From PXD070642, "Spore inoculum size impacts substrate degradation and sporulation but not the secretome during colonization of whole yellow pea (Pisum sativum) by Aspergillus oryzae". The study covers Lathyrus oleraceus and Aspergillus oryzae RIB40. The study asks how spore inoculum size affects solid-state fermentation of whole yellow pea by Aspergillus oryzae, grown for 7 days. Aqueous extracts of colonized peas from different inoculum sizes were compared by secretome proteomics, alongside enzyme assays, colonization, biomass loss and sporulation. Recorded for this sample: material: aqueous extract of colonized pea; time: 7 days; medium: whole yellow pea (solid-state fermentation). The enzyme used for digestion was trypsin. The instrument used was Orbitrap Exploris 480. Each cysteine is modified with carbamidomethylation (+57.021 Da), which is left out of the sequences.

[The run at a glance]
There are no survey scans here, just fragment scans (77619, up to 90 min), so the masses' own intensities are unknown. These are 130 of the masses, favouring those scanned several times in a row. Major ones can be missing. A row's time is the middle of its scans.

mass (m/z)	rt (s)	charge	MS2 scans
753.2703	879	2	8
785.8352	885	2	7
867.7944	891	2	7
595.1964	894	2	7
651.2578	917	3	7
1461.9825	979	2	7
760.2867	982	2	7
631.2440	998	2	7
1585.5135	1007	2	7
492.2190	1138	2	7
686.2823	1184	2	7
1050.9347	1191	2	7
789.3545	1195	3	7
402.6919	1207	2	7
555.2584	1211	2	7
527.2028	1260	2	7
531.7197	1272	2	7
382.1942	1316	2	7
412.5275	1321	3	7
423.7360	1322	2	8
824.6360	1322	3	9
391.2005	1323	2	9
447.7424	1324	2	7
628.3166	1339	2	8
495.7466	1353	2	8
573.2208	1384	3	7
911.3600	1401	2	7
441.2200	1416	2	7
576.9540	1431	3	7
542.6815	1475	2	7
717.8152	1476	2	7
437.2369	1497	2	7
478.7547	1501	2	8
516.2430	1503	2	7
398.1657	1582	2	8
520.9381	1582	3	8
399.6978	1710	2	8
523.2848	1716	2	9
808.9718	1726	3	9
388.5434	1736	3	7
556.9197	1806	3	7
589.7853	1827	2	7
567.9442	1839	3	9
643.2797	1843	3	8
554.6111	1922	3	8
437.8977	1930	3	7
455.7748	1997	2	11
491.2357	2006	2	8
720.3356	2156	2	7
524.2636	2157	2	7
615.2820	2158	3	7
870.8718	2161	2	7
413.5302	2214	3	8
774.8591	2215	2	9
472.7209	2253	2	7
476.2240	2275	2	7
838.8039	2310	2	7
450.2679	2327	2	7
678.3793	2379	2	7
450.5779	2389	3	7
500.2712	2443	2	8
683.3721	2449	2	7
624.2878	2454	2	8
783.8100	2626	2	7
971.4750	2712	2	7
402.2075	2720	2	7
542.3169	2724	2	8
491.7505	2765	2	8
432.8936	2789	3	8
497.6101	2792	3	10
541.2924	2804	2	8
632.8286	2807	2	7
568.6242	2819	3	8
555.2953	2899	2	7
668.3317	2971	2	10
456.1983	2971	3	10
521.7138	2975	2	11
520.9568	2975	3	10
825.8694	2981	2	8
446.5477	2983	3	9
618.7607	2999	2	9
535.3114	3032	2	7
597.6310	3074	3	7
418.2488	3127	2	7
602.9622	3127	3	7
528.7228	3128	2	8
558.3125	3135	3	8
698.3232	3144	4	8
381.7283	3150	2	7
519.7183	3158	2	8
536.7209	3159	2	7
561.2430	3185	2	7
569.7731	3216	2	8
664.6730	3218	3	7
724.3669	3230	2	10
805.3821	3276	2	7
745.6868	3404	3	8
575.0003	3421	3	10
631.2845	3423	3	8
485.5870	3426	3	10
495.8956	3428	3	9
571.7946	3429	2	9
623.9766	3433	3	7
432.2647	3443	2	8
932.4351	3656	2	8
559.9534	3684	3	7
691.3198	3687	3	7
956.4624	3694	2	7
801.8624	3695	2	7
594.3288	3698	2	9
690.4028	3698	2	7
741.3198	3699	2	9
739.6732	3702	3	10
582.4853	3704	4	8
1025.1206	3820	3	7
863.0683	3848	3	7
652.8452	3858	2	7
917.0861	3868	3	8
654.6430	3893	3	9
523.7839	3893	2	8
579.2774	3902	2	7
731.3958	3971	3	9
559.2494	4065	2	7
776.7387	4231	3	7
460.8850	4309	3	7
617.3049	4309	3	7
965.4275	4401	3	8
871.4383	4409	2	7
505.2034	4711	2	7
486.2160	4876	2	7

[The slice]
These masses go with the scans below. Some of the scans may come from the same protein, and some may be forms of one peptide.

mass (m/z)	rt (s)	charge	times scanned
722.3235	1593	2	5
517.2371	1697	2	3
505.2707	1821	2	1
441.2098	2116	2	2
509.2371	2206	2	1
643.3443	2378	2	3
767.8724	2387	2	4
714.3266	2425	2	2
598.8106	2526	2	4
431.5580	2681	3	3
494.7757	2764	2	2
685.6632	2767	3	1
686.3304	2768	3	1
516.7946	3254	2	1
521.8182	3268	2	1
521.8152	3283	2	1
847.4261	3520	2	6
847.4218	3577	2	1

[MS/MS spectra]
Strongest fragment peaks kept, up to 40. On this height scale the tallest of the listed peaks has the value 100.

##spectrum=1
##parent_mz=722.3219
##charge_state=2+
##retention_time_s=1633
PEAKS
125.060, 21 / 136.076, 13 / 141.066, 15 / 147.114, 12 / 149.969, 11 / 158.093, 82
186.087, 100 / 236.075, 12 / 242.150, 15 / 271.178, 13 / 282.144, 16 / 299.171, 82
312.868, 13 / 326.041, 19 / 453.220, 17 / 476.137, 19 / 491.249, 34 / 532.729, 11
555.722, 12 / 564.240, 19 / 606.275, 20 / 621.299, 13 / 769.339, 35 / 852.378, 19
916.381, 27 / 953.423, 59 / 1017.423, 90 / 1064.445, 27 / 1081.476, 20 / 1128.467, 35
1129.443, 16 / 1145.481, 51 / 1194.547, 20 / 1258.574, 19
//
Peak assignments:
Imm-Y 136.08
y1 147.11
a2 158.09
b2 186.09
int. LQ 242.15
a3 271.18
b3-17 282.14
b3 299.17
y4 491.25
y9-18^2 564.24
y5 606.28
y6 769.34
y7-64 852.38
y7 916.38
y8-64 953.42
y8 1017.42
y9-17 1128.47
y9 1145.48
y10 1258.57
Top candidate: NALQTM[Oxidation]YDTQDK
Confidence: 99%
Also possible: none
Source protein: DNA, SC009 (AO090009000471, Q2UU40)

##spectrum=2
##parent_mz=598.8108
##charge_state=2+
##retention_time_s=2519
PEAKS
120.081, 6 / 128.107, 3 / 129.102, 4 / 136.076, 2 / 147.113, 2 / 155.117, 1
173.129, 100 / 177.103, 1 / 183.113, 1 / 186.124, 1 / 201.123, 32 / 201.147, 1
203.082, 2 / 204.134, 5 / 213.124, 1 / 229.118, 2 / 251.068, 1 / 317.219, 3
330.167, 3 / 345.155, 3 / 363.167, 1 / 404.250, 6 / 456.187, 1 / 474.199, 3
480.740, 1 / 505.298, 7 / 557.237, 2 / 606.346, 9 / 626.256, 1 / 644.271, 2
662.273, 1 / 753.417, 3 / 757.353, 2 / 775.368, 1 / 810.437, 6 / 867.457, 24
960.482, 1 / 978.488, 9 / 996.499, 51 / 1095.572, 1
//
Peak assignments:
Imm-F 120.08
y1-18 129.10
y1 147.11
a2 173.13
b2-18 183.11
y2-18 186.12
b2 201.12
y2 204.13
int. VE 229.12
y3 317.22
b3 330.17
int. GGFT 363.17
y4 404.25
y5 505.30
y6 606.35
y7 753.42
b8-18 775.37
y8 810.44
y9 867.46
y10-18 978.49
y10 996.50
y11 1095.57
Top candidate: TVEGGFTTSLGK
Confidence: 99%
Also possible: none
Source protein: DNA, SC009 (AO090009000471, Q2UU40)

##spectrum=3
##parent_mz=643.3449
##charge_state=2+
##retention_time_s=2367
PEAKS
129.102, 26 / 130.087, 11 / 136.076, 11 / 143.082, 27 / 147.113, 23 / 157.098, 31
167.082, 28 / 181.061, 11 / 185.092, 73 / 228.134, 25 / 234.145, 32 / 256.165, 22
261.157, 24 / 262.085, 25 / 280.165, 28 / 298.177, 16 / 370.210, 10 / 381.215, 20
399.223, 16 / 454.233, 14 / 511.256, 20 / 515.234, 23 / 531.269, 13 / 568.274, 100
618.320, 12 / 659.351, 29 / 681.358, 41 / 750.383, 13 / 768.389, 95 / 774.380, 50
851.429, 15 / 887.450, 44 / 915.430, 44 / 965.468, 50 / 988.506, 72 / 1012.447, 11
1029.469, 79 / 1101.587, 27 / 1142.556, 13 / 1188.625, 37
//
Peak assignments:
y1-18 129.10
y1-17 130.09
y1 147.11
a2 157.10
b2-18 167.08
b2 185.09
int. NI 228.13
y2 261.16
b3-18 280.17
b3 298.18
b4-18 381.22
b4 399.22
y6 659.35
y7 774.38
y8 887.45
y9 988.51
y10 1101.59
y11 1188.63
Top candidate: PSITIDGNNINK
Confidence: 90%
Also possible: none
Source protein: DNA, SC009 (AO090009000471, Q2UU40)

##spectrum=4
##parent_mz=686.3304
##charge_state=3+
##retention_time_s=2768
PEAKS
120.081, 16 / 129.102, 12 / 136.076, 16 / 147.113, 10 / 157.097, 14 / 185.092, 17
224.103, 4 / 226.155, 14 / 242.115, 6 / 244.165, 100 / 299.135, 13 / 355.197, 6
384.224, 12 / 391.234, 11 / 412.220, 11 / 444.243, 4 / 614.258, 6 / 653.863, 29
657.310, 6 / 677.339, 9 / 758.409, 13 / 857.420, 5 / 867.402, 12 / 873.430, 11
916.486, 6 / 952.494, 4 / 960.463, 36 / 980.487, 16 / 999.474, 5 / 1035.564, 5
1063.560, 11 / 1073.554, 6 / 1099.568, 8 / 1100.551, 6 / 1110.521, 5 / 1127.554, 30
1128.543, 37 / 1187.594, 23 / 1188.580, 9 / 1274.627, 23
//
Peak assignments:
a2 129.10
Imm-Y 136.08
b2 157.10
y7 657.31
y9 857.42
y10-18 952.49
y19^2 999.47
Top candidate: GVYYVDDTATITVSGGGSHR as its M+2 isotope
Confidence: 60%
Also possible: none of these (40%)
Source protein: DNA, SC009 (AO090009000471, Q2UU40), if the peptide is right

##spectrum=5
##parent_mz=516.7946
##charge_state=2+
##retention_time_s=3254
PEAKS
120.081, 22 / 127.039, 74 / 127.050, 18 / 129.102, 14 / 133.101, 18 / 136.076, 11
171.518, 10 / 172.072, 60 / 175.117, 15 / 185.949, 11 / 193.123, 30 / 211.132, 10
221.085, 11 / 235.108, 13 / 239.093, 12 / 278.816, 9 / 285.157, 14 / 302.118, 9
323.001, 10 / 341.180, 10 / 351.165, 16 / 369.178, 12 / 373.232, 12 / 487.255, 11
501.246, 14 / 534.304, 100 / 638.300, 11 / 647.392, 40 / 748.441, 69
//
Peak assignments:
Imm-Y 136.08
b2 172.07
y1 175.12
b3 285.16
b4-17 369.18
y4 534.30
y5 647.39
y6 748.44
Top candidate: GNLTLPYVR
Confidence: 99%
Also possible: none
Source protein: DNA, SC009 (AO090009000471, Q2UU40)

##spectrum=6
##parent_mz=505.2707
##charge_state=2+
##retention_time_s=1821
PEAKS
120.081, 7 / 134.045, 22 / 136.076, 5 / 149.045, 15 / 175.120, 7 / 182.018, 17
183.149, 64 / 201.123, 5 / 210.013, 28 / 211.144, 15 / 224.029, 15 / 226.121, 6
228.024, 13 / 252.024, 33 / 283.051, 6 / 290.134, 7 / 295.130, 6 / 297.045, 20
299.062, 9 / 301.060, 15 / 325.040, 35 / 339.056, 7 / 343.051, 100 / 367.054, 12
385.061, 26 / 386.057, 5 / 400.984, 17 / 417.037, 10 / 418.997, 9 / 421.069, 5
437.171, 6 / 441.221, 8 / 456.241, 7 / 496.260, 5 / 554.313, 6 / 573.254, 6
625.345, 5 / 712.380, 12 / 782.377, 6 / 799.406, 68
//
Peak assignments: -
Top candidate: not identified

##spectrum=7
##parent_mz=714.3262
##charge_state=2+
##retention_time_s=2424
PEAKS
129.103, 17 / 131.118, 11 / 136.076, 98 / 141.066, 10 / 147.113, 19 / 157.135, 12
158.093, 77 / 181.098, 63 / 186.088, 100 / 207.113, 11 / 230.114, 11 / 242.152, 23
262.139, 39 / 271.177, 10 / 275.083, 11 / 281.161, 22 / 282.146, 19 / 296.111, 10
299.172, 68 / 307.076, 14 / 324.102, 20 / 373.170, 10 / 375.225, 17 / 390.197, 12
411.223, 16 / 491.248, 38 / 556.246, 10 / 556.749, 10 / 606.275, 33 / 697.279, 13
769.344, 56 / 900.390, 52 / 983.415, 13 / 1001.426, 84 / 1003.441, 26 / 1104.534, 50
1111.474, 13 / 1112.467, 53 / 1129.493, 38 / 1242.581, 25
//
Against scan 1, this peptide measures about 15.99 Da lighter. The peaks in common include scan 1's b2, b3, y1, y4, y5 and y6. Shifted by that mass: that scan's y7 to 900.39, y8 to 1001.43, y9 to 1129.49, y10 to 1242.58.
Peak assignments:
y1-18 129.10
Imm-Y 136.08
y1 147.11
a2 158.09
b2 186.09
int. QT 230.11
int. LQ 242.15
y2 262.14
a3 271.18
b3-18 281.16
b3-17 282.15
b3 299.17
y3-17 373.17
y3 390.20
y4 491.25
y9-18^2 556.25
y9-18^2+i 556.75
y5 606.28
y6 769.34
y7 900.39
y8-18 983.42
y8 1001.43
y9-18 1111.47
y9-17 1112.47
y9 1129.49
y10 1242.58
Top candidate: NALQTMYDTQDK
Confidence: 99%
Also possible: none
Source protein: DNA, SC009 (AO090009000471, Q2UU40)

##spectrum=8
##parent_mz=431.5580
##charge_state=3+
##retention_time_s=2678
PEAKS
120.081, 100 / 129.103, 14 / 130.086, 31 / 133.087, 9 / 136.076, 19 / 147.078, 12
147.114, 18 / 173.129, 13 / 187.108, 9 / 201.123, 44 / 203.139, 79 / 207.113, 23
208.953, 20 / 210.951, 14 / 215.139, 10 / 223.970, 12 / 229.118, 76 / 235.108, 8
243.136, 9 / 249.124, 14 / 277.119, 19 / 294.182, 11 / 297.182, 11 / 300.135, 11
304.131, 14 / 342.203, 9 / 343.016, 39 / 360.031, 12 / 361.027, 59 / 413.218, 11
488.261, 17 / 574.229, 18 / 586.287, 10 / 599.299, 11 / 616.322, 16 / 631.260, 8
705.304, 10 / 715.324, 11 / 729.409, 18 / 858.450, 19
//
Peak assignments:
Imm-F 120.08
y1-18 129.10
y1-17 130.09
y1 147.11
a2 173.13
b2 201.12
y2 294.18
y4 488.26
y5-17 599.30
y5 616.32
y6 729.41
y7 858.45
Top candidate: ISSFEIQGHFK
Confidence: 99%
Also possible: none
Source protein: DNA, SC009 (AO090009000471, Q2UU40)

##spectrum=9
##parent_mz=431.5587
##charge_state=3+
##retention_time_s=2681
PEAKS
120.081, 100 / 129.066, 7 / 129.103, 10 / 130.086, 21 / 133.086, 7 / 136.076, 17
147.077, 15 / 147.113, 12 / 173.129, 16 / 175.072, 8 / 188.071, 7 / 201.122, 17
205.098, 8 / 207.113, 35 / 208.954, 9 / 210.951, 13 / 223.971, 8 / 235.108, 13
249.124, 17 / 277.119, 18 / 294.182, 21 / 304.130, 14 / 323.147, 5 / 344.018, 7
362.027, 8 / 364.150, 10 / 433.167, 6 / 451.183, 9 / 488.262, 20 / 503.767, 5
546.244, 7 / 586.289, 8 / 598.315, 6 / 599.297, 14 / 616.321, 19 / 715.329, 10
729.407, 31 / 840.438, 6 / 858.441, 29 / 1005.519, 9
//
The same precursor as scan 8 and at about the same time. The peaks in common include scan 8's b2, y1, y2, y4, y5, y6 and y7.
Peak assignments:
Imm-F 120.08
y1-18 129.10
y1-17 130.09
int. SS-28 147.08
y1 147.11
a2 173.13
int. SS 175.07
b2 201.12
int. SF-28 207.11
int. SF 235.11
int. FE-28 249.12
int. FE 277.12
y2 294.18
int. QGH 323.15
int. SFE 364.15
int. SSFE 451.18
y4 488.26
y5-17 599.30
y5 616.32
y6 729.41
y7-18 840.44
y7 858.44
y8 1005.52
Top candidate: ISSFEIQGHFK
Confidence: 99%
Also possible: none
Source protein: DNA, SC009 (AO090009000471, Q2UU40)

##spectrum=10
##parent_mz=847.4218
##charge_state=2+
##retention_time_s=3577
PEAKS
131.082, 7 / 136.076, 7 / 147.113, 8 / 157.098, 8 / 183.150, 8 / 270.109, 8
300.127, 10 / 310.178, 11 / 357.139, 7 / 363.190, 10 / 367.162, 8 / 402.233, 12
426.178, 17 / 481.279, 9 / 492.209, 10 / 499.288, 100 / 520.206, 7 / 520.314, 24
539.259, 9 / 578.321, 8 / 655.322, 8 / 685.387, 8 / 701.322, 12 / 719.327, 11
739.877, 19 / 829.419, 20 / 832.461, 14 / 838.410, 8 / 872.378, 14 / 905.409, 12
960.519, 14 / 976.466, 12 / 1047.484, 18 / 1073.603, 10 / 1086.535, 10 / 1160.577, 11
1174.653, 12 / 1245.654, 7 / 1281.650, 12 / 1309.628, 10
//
Peak assignments:
Imm-Y 136.08
y1 147.11
a2 157.10
int. PDG 270.11
b4 357.14
y4 402.23
y5-18 481.28
a5 492.21
y5 499.29
b5 520.21
y7 685.39
y8 832.46
p-18^2 838.41
y9 960.52
y10 1073.60
y11 1174.65
Top candidate: SPDGYTLQFSVPPGTK
Confidence: 99%
Also possible: none
Source protein: DNA, SC009 (AO090009000471, Q2UU40)

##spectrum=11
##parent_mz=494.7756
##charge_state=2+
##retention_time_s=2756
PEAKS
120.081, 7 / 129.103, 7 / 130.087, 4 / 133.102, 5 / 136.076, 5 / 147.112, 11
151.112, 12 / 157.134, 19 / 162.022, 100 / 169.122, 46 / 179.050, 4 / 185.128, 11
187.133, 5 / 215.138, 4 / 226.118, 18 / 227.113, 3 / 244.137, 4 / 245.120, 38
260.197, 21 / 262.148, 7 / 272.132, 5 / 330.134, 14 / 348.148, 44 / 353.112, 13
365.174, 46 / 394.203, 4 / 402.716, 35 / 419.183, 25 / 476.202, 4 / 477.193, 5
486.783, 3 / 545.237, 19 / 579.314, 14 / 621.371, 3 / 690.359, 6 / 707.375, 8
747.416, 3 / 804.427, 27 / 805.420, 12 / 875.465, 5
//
Peak assignments:
Imm-F 120.08
y1-18 129.10
y1-17 130.09
y1 147.11
a2 157.13
b2 185.13
y2 260.20
y7-17^2 394.20
y7^2 402.72
int. PQFGD 545.24
y5 579.31
y6 707.38
y7 804.43
y8 875.47
Top candidate: IAPQFGDLK
Confidence: 99%
Also possible: none
Source protein: DNA, SC009 (AO090009000471, Q2UU40)

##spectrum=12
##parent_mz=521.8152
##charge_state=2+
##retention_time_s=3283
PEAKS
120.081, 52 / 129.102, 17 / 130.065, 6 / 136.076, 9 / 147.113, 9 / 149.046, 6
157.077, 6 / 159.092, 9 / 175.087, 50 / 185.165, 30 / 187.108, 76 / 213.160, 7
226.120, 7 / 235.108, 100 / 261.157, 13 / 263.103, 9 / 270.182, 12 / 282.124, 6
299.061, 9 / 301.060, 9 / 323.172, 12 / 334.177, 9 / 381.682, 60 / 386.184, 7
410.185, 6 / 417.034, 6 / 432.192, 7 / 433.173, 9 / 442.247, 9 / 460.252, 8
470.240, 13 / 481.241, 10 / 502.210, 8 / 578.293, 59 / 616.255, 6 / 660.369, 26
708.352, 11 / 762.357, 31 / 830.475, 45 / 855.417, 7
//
Peak assignments:
a2 185.17
b2 213.16
b3 270.18
y4 460.25
y6 660.37
y8 830.48
Top candidate: VLGLSITSPR
Confidence: 65%
Also possible: none of these (35%)
Source protein: DNA, SC009 (AO090009000471, Q2UU40), if the peptide is right

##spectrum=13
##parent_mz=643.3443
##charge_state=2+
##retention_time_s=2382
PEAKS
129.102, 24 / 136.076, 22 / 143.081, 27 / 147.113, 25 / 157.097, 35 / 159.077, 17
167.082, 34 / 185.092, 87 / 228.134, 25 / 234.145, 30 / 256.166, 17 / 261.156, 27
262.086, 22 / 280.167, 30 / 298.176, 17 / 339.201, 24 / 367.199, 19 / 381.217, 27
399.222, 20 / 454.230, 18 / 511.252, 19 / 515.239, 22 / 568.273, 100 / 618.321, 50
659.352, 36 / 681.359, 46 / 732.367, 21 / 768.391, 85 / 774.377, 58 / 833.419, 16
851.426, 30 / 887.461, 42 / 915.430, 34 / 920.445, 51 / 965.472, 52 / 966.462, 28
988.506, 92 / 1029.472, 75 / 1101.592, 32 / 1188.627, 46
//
The same precursor as scan 3 and at about the same time. Recurring here: that scan's y1, y2, y6, y7, y8, y9, y10 and y11.
Peak assignments:
y1-18 129.10
y1 147.11
a2 157.10
b2-18 167.08
b2 185.09
int. NI 228.13
y2 261.16
b3-18 280.17
b3 298.18
b4-18 381.22
b4 399.22
y6 659.35
y7 774.38
y8 887.46
y9 988.51
y10 1101.59
y11 1188.63
Top candidate: PSITIDGNNINK
Confidence: 99%
Also possible: none
Source protein: DNA, SC009 (AO090009000471, Q2UU40)

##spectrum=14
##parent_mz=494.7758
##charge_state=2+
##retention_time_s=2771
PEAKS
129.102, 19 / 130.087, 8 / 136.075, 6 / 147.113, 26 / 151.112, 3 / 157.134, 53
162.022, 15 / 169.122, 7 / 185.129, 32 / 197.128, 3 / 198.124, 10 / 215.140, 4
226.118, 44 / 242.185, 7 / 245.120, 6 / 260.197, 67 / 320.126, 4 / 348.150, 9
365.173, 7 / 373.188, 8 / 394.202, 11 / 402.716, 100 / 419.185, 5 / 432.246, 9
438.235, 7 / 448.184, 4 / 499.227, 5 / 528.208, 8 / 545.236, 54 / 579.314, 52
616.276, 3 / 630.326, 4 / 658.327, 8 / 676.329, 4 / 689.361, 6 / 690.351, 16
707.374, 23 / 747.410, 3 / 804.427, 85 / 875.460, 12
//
Same precursor as scan 11 and at about the same time. Shared peaks include that scan's b2, y1, y2, y5, y6, y7, y7^2 and y8.
Peak assignments:
y1-18 129.10
y1-17 130.09
y1 147.11
a2 157.13
b2 185.13
int. PQ-28 198.12
int. PQ 226.12
y2-18 242.19
y2 260.20
int. FGD 320.13
int. PQF 373.19
y7-17^2 394.20
y7^2 402.72
y4 432.25
y8^2 438.24
int. QFGD 448.18
int. PQFGD 545.24
y5 579.31
y6-18 689.36
y6-17 690.35
y6 707.37
y7 804.43
y8 875.46
Top candidate: IAPQFGDLK
Confidence: 99%
Also possible: none
Source protein: DNA, SC009 (AO090009000471, Q2UU40)

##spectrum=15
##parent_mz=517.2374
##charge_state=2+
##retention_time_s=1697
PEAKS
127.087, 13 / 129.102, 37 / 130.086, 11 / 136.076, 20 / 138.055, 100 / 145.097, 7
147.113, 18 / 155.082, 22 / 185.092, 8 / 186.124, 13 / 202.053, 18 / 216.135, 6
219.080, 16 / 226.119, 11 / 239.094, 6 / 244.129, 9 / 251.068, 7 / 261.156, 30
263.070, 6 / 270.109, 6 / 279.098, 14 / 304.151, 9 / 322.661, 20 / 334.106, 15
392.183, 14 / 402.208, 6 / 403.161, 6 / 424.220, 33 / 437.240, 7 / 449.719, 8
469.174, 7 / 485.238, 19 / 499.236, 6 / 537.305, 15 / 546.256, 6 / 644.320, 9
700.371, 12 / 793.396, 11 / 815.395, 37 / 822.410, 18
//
Peak assignments:
y1-18 129.10
y1-17 130.09
Imm-Y 136.08
y1 147.11
b2-64 155.08
b2 219.08
y2-17 244.13
y2 261.16
b3-64 270.11
b3 334.11
int. DYI 392.18
y3 424.22
p-64^2 485.24
y4 537.31
b5-64 546.26
y5 700.37
y6 815.40
Top candidate: AM[Oxidation]DYIYNK
Confidence: 99%
Also possible: none
Source protein: DNA, SC009 (AO090009000471, Q2UU40)

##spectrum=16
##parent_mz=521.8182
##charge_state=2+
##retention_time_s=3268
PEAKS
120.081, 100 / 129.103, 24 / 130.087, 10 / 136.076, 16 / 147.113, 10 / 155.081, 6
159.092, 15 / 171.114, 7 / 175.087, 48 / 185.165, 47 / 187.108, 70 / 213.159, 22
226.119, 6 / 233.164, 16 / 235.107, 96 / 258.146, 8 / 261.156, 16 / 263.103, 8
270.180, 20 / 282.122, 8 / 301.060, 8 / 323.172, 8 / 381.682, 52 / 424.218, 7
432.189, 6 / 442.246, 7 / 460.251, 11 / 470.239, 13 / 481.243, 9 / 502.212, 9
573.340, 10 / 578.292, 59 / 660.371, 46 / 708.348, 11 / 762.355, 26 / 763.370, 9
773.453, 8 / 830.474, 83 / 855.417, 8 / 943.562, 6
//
Peak assignments:
a2 185.17
b2 213.16
int. GLS 258.15
b3 270.18
y4-18 442.25
y4 460.25
y5 573.34
y6 660.37
y7 773.45
y8 830.47
y9 943.56
Top candidate: VLGLSITSPR
Confidence: 99%
Also possible: none
Source protein: DNA, SC009 (AO090009000471, Q2UU40)

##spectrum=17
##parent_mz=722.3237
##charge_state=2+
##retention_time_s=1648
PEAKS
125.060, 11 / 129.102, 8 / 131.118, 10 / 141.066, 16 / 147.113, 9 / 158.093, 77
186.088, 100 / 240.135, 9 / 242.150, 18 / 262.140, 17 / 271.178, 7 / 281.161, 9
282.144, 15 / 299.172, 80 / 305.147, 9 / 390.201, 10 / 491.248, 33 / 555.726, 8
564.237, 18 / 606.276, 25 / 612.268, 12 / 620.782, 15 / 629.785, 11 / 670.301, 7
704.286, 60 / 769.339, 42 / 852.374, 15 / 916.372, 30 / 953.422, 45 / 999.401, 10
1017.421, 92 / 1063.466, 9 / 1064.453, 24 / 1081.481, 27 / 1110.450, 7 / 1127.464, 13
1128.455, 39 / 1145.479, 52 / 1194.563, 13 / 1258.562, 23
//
Same precursor as scan 1 and at about the same time. Recurring here: that scan's y1, y4, y5, y6, y7, y8, y9 and y10.
Peak assignments:
y1-18 129.10
y1 147.11
a2 158.09
b2 186.09
int. LQ 242.15
y2 262.14
a3 271.18
b3-18 281.16
b3-17 282.14
b3 299.17
y3 390.20
y4 491.25
y9-18^2 564.24
y5 606.28
y10-18^2 620.78
y10^2 629.79
y6 769.34
y7-64 852.37
y7 916.37
y8-64 953.42
y8-18 999.40
y8 1017.42
y9-64 1081.48
y9-18 1127.46
y9-17 1128.46
y9 1145.48
y10-64 1194.56
y10 1258.56
Top candidate: NALQTM[Oxidation]YDTQDK
Confidence: 99%
Also possible: none
Source protein: DNA, SC009 (AO090009000471, Q2UU40)

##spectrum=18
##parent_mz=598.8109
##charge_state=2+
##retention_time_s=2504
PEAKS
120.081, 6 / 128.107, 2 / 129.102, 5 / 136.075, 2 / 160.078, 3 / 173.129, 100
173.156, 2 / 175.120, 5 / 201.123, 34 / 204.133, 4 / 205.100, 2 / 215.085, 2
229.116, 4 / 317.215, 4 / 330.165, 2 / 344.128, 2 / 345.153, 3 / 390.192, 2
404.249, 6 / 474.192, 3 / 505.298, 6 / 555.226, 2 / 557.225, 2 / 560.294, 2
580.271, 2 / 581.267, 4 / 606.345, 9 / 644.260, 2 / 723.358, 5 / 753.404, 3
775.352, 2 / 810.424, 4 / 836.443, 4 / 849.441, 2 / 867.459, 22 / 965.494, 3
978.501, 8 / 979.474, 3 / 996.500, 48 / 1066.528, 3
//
The same precursor as scan 2 and at about the same time. Recurring here: that scan's y3, y4, y5, y6, y7, y8, y9 and y10.
Peak assignments:
Imm-F 120.08
y1-18 129.10
a2 173.13
b2 201.12
y2 204.13
int. VE 229.12
y3 317.22
b3 330.17
y4 404.25
y5 505.30
y6 606.35
y7 753.40
b8-18 775.35
y8 810.42
y9-18 849.44
y9 867.46
y10-18 978.50
y10-17 979.47
y10 996.50
Top candidate: TVEGGFTTSLGK
Confidence: 99%
Also possible: none
Source protein: DNA, SC009 (AO090009000471, Q2UU40)

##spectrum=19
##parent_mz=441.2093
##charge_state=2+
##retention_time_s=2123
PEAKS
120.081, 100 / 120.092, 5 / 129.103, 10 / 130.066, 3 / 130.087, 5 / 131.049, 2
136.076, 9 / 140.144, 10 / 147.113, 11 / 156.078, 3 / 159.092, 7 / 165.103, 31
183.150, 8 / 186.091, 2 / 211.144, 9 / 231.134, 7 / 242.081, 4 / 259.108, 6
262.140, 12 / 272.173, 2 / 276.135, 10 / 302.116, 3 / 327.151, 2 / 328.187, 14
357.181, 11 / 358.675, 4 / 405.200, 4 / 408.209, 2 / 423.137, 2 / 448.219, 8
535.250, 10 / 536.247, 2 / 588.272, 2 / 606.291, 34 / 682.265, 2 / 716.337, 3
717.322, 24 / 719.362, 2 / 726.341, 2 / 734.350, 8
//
Peak assignments:
Imm-F 120.08
y1-18 129.10
y1-17 130.09
y1 147.11
Imm-W 159.09
b2-17 259.11
y2 262.14
b2 276.14
int. WD 302.12
y6-18^2 358.68
y3 448.22
y4 535.25
y5-18 588.27
y5 606.29
y6-18 716.34
y6-17 717.32
y6 734.35
Top candidate: FQASWDK
Confidence: 99%
Also possible: none
Source protein: DNA, SC009 (AO090009000471, Q2UU40)

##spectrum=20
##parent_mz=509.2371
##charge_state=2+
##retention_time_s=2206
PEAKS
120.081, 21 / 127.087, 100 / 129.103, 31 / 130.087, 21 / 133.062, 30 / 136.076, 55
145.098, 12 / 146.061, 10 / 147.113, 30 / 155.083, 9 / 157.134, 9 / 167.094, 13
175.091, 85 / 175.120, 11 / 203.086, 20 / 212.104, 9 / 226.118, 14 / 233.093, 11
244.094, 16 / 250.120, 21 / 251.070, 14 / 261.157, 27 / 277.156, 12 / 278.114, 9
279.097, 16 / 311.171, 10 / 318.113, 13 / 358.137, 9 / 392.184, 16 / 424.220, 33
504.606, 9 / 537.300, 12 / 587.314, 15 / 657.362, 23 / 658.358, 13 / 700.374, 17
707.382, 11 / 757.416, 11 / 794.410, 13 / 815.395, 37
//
Against scan 15, this peptide measures about 16.00 Da lighter. Shared peaks include that scan's y1, y2, y3, y4, y5 and y6. Shifted by that mass: scan 15's b2 to 203.09, b3 to 318.11.
Peak assignments:
y1-18 129.10
y1-17 130.09
Imm-Y 136.08
y1 147.11
a2 175.09
b2 203.09
int. YN-28 250.12
y2 261.16
int. YI 277.16
int. YN 278.11
int. DY 279.10
b3 318.11
int. DYI 392.18
y3 424.22
y4 537.30
y5 700.37
y6 815.40
Top candidate: AMDYIYNK
Confidence: 99%
Also possible: none
Source protein: DNA, SC009 (AO090009000471, Q2UU40)

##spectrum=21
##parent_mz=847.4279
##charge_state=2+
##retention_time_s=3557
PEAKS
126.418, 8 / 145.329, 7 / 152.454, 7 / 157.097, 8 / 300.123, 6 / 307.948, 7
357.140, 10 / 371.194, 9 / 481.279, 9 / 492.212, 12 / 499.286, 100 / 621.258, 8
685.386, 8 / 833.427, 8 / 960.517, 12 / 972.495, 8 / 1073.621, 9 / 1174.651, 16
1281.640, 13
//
Same precursor as scan 10 and at about the same time. Shared peaks include that scan's b4, y5, y7, y9 and y11.
Peak assignments:
a2 157.10
b3 300.12
b4 357.14
y5-18 481.28
y5 499.29
b6 621.26
y7 685.39
y9 960.52
y11 1174.65
Top candidate: SPDGYTLQFSVPPGTK
Confidence: 90%
Also possible: none
Source protein: DNA, SC009 (AO090009000471, Q2UU40)

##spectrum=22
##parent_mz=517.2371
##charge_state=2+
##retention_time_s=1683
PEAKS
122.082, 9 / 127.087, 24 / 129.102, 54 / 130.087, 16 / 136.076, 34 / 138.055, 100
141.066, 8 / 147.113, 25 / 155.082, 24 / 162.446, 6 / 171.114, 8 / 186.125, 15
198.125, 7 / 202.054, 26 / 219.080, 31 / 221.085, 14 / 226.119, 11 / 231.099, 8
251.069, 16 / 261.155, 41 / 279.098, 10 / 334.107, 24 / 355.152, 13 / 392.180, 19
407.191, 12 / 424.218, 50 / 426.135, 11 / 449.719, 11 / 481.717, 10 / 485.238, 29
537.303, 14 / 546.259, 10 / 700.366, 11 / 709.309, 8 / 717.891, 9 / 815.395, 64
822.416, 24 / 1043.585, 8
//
Same precursor as scan 15 and at about the same time. Shared peaks include scan 15's b2, b3, y1, y2, y3, y4, y5 and y6.
Peak assignments:
y1-18 129.10
y1-17 130.09
Imm-Y 136.08
y1 147.11
b2-64 155.08
b2 219.08
y2 261.16
int. DY 279.10
b3 334.11
int. DYI 392.18
y3-17 407.19
y3 424.22
int. M[Oxidation]DY 426.14
y7-64^2 449.72
y7^2 481.72
p-64^2 485.24
y4 537.30
b5-64 546.26
y5 700.37
y6 815.40
Top candidate: AM[Oxidation]DYIYNK
Confidence: 99%
Also possible: none
Source protein: DNA, SC009 (AO090009000471, Q2UU40)

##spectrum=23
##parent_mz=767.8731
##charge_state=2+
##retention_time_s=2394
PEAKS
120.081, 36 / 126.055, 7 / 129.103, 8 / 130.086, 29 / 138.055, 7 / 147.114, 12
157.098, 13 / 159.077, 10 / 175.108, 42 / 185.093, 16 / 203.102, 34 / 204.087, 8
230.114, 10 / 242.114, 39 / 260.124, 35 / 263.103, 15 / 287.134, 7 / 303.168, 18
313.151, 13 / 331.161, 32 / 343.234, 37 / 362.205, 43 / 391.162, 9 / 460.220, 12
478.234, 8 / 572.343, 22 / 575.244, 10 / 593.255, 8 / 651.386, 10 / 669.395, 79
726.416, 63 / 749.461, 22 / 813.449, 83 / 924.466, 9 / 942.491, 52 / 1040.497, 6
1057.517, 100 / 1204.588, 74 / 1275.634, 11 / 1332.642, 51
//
Peak assignments:
Imm-F 120.08
y1-18 129.10
y1-17 130.09
y1 147.11
int. TG 159.08
a2 175.11
b2-18 185.09
b2 203.10
int. TGA 230.11
b3-18 242.11
b3 260.12
int. FD 263.10
a4 303.17
b4-18 313.15
b4 331.16
y3 362.21
int. GAFD 391.16
b5-18 460.22
b5 478.23
y5 572.34
b6-18 575.24
b6 593.26
y6-18 651.39
y6 669.40
y7 726.42
y8 813.45
y9-18 924.47
y9 942.49
y10-17 1040.50
y10 1057.52
y11 1204.59
y12 1275.63
y13 1332.64
Top candidate: TTGAFDESGPPLSQK
Confidence: 99%
Also possible: none
Source protein: DNA, SC009 (AO090009000471, Q2UU40)

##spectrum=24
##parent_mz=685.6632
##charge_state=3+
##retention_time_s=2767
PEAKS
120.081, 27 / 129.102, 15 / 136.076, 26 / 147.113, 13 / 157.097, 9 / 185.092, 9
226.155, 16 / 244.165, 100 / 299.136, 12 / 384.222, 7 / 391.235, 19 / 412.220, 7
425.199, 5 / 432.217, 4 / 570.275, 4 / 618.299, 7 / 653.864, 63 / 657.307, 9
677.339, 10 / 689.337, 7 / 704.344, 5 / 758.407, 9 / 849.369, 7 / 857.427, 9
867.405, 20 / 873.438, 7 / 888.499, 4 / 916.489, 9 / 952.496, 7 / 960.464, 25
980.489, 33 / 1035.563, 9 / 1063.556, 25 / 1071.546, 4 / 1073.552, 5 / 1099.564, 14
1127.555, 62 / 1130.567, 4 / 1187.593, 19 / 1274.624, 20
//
Peak assignments:
a2 129.10
Imm-Y 136.08
b2 157.10
y6 570.28
y7 657.31
y9 857.43
y10-18 952.50
y11 1071.55
Top candidate: GVYYVDDTATITVSGGGSHR
Confidence: 90%
Also possible: none
Source protein: DNA, SC009 (AO090009000471, Q2UU40)

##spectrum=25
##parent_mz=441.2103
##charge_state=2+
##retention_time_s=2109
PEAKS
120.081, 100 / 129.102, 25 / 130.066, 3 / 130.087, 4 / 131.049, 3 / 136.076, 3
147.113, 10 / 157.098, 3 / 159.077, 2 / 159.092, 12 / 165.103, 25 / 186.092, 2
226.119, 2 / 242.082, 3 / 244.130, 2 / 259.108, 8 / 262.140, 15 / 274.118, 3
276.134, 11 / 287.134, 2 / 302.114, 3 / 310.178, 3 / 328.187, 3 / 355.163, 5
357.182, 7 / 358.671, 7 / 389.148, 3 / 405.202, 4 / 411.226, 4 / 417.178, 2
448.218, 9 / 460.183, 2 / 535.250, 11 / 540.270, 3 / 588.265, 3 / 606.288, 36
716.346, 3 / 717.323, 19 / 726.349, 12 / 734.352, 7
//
Same precursor as scan 19 and at about the same time. Shared peaks include that scan's b2, y1, y2, y3, y4, y5 and y6.
Peak assignments:
Imm-F 120.08
y1-18 129.10
y1-17 130.09
y1 147.11
int. AS 159.08
Imm-W 159.09
y2-18 244.13
b2-17 259.11
y2 262.14
int. SW 274.12
b2 276.13
int. QAS 287.13
int. WD 302.11
y6-18^2 358.67
int. SWD 389.15
b4-17 417.18
y3 448.22
int. ASWD 460.18
y4 535.25
y5 606.29
y6-17 717.32
y6 734.35
Top candidate: FQASWDK
Confidence: 99%
Also possible: none
Source protein: DNA, SC009 (AO090009000471, Q2UU40)

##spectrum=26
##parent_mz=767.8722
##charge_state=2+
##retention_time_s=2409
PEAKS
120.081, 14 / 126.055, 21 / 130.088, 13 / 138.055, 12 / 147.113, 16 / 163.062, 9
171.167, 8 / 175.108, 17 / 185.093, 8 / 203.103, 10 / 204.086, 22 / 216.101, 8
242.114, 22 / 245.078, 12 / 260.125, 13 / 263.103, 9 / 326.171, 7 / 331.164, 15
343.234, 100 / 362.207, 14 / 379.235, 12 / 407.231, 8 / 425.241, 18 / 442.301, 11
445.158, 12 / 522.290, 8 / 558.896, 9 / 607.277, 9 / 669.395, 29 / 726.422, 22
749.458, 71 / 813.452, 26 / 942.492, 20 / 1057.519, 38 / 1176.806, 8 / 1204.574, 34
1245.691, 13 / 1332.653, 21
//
The same precursor as scan 23 and at about the same time. Shared peaks include scan 23's y3, y6, y7, y8, y9, y10, y11 and y13.
Peak assignments:
Imm-F 120.08
y1-17 130.09
y1 147.11
a2 175.11
b2-18 185.09
b2 203.10
b3-18 242.11
int. DE 245.08
b3 260.13
int. FD 263.10
b4 331.16
y3 362.21
y8^2 407.23
y6 669.40
y7 726.42
y8 813.45
y9 942.49
y10 1057.52
y11 1204.57
y13 1332.65
Top candidate: TTGAFDESGPPLSQK
Confidence: 99%
Also possible: none
Source protein: DNA, SC009 (AO090009000471, Q2UU40)

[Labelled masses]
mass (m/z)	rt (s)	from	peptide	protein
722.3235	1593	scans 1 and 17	NALQTM[Oxidation]YDTQDK	DNA, SC009 (Q2UU40)
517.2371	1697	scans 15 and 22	AM[Oxidation]DYIYNK	DNA, SC009 (Q2UU40)
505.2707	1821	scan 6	unknown	-
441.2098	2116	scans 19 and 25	FQASWDK	DNA, SC009 (Q2UU40)
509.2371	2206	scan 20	AMDYIYNK	DNA, SC009 (Q2UU40)
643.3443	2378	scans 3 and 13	PSITIDGNNINK	DNA, SC009 (Q2UU40)
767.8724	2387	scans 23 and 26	TTGAFDESGPPLSQK	DNA, SC009 (Q2UU40)
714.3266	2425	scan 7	NALQTMYDTQDK	DNA, SC009 (Q2UU40)
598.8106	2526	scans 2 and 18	TVEGGFTTSLGK	DNA, SC009 (Q2UU40)
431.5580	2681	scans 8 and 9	ISSFEIQGHFK	DNA, SC009 (Q2UU40)
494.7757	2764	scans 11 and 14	IAPQFGDLK	DNA, SC009 (Q2UU40)
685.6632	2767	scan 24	GVYYVDDTATITVSGGGSHR	DNA, SC009 (Q2UU40)
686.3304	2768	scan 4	GVYYVDDTATITVSGGGSHR as its M+2 isotope (uncertain)	DNA, SC009 (Q2UU40), if the peptide is right
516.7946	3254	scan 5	GNLTLPYVR	DNA, SC009 (Q2UU40)
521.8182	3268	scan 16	VLGLSITSPR	DNA, SC009 (Q2UU40)
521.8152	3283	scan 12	VLGLSITSPR (uncertain)	DNA, SC009 (Q2UU40), if the peptide is right
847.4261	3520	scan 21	SPDGYTLQFSVPPGTK	DNA, SC009 (Q2UU40)
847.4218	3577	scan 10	SPDGYTLQFSVPPGTK	DNA, SC009 (Q2UU40)

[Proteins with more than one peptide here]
- Scans 1, 2, 3, 5, 7, 8, 9, 10, 11, 13, 14, 15, 16, 17, 18, 19, 20, 21, 22, 23, 24, 25 and 26: 12 peptides of DNA, SC009 (AO090009000471, Q2UU40). These scans cover residues 289-315, 351-358, 430-440, 512-521, 527-579 and 584-615 of its 619 residues. Scans 4 and 12 may belong here too.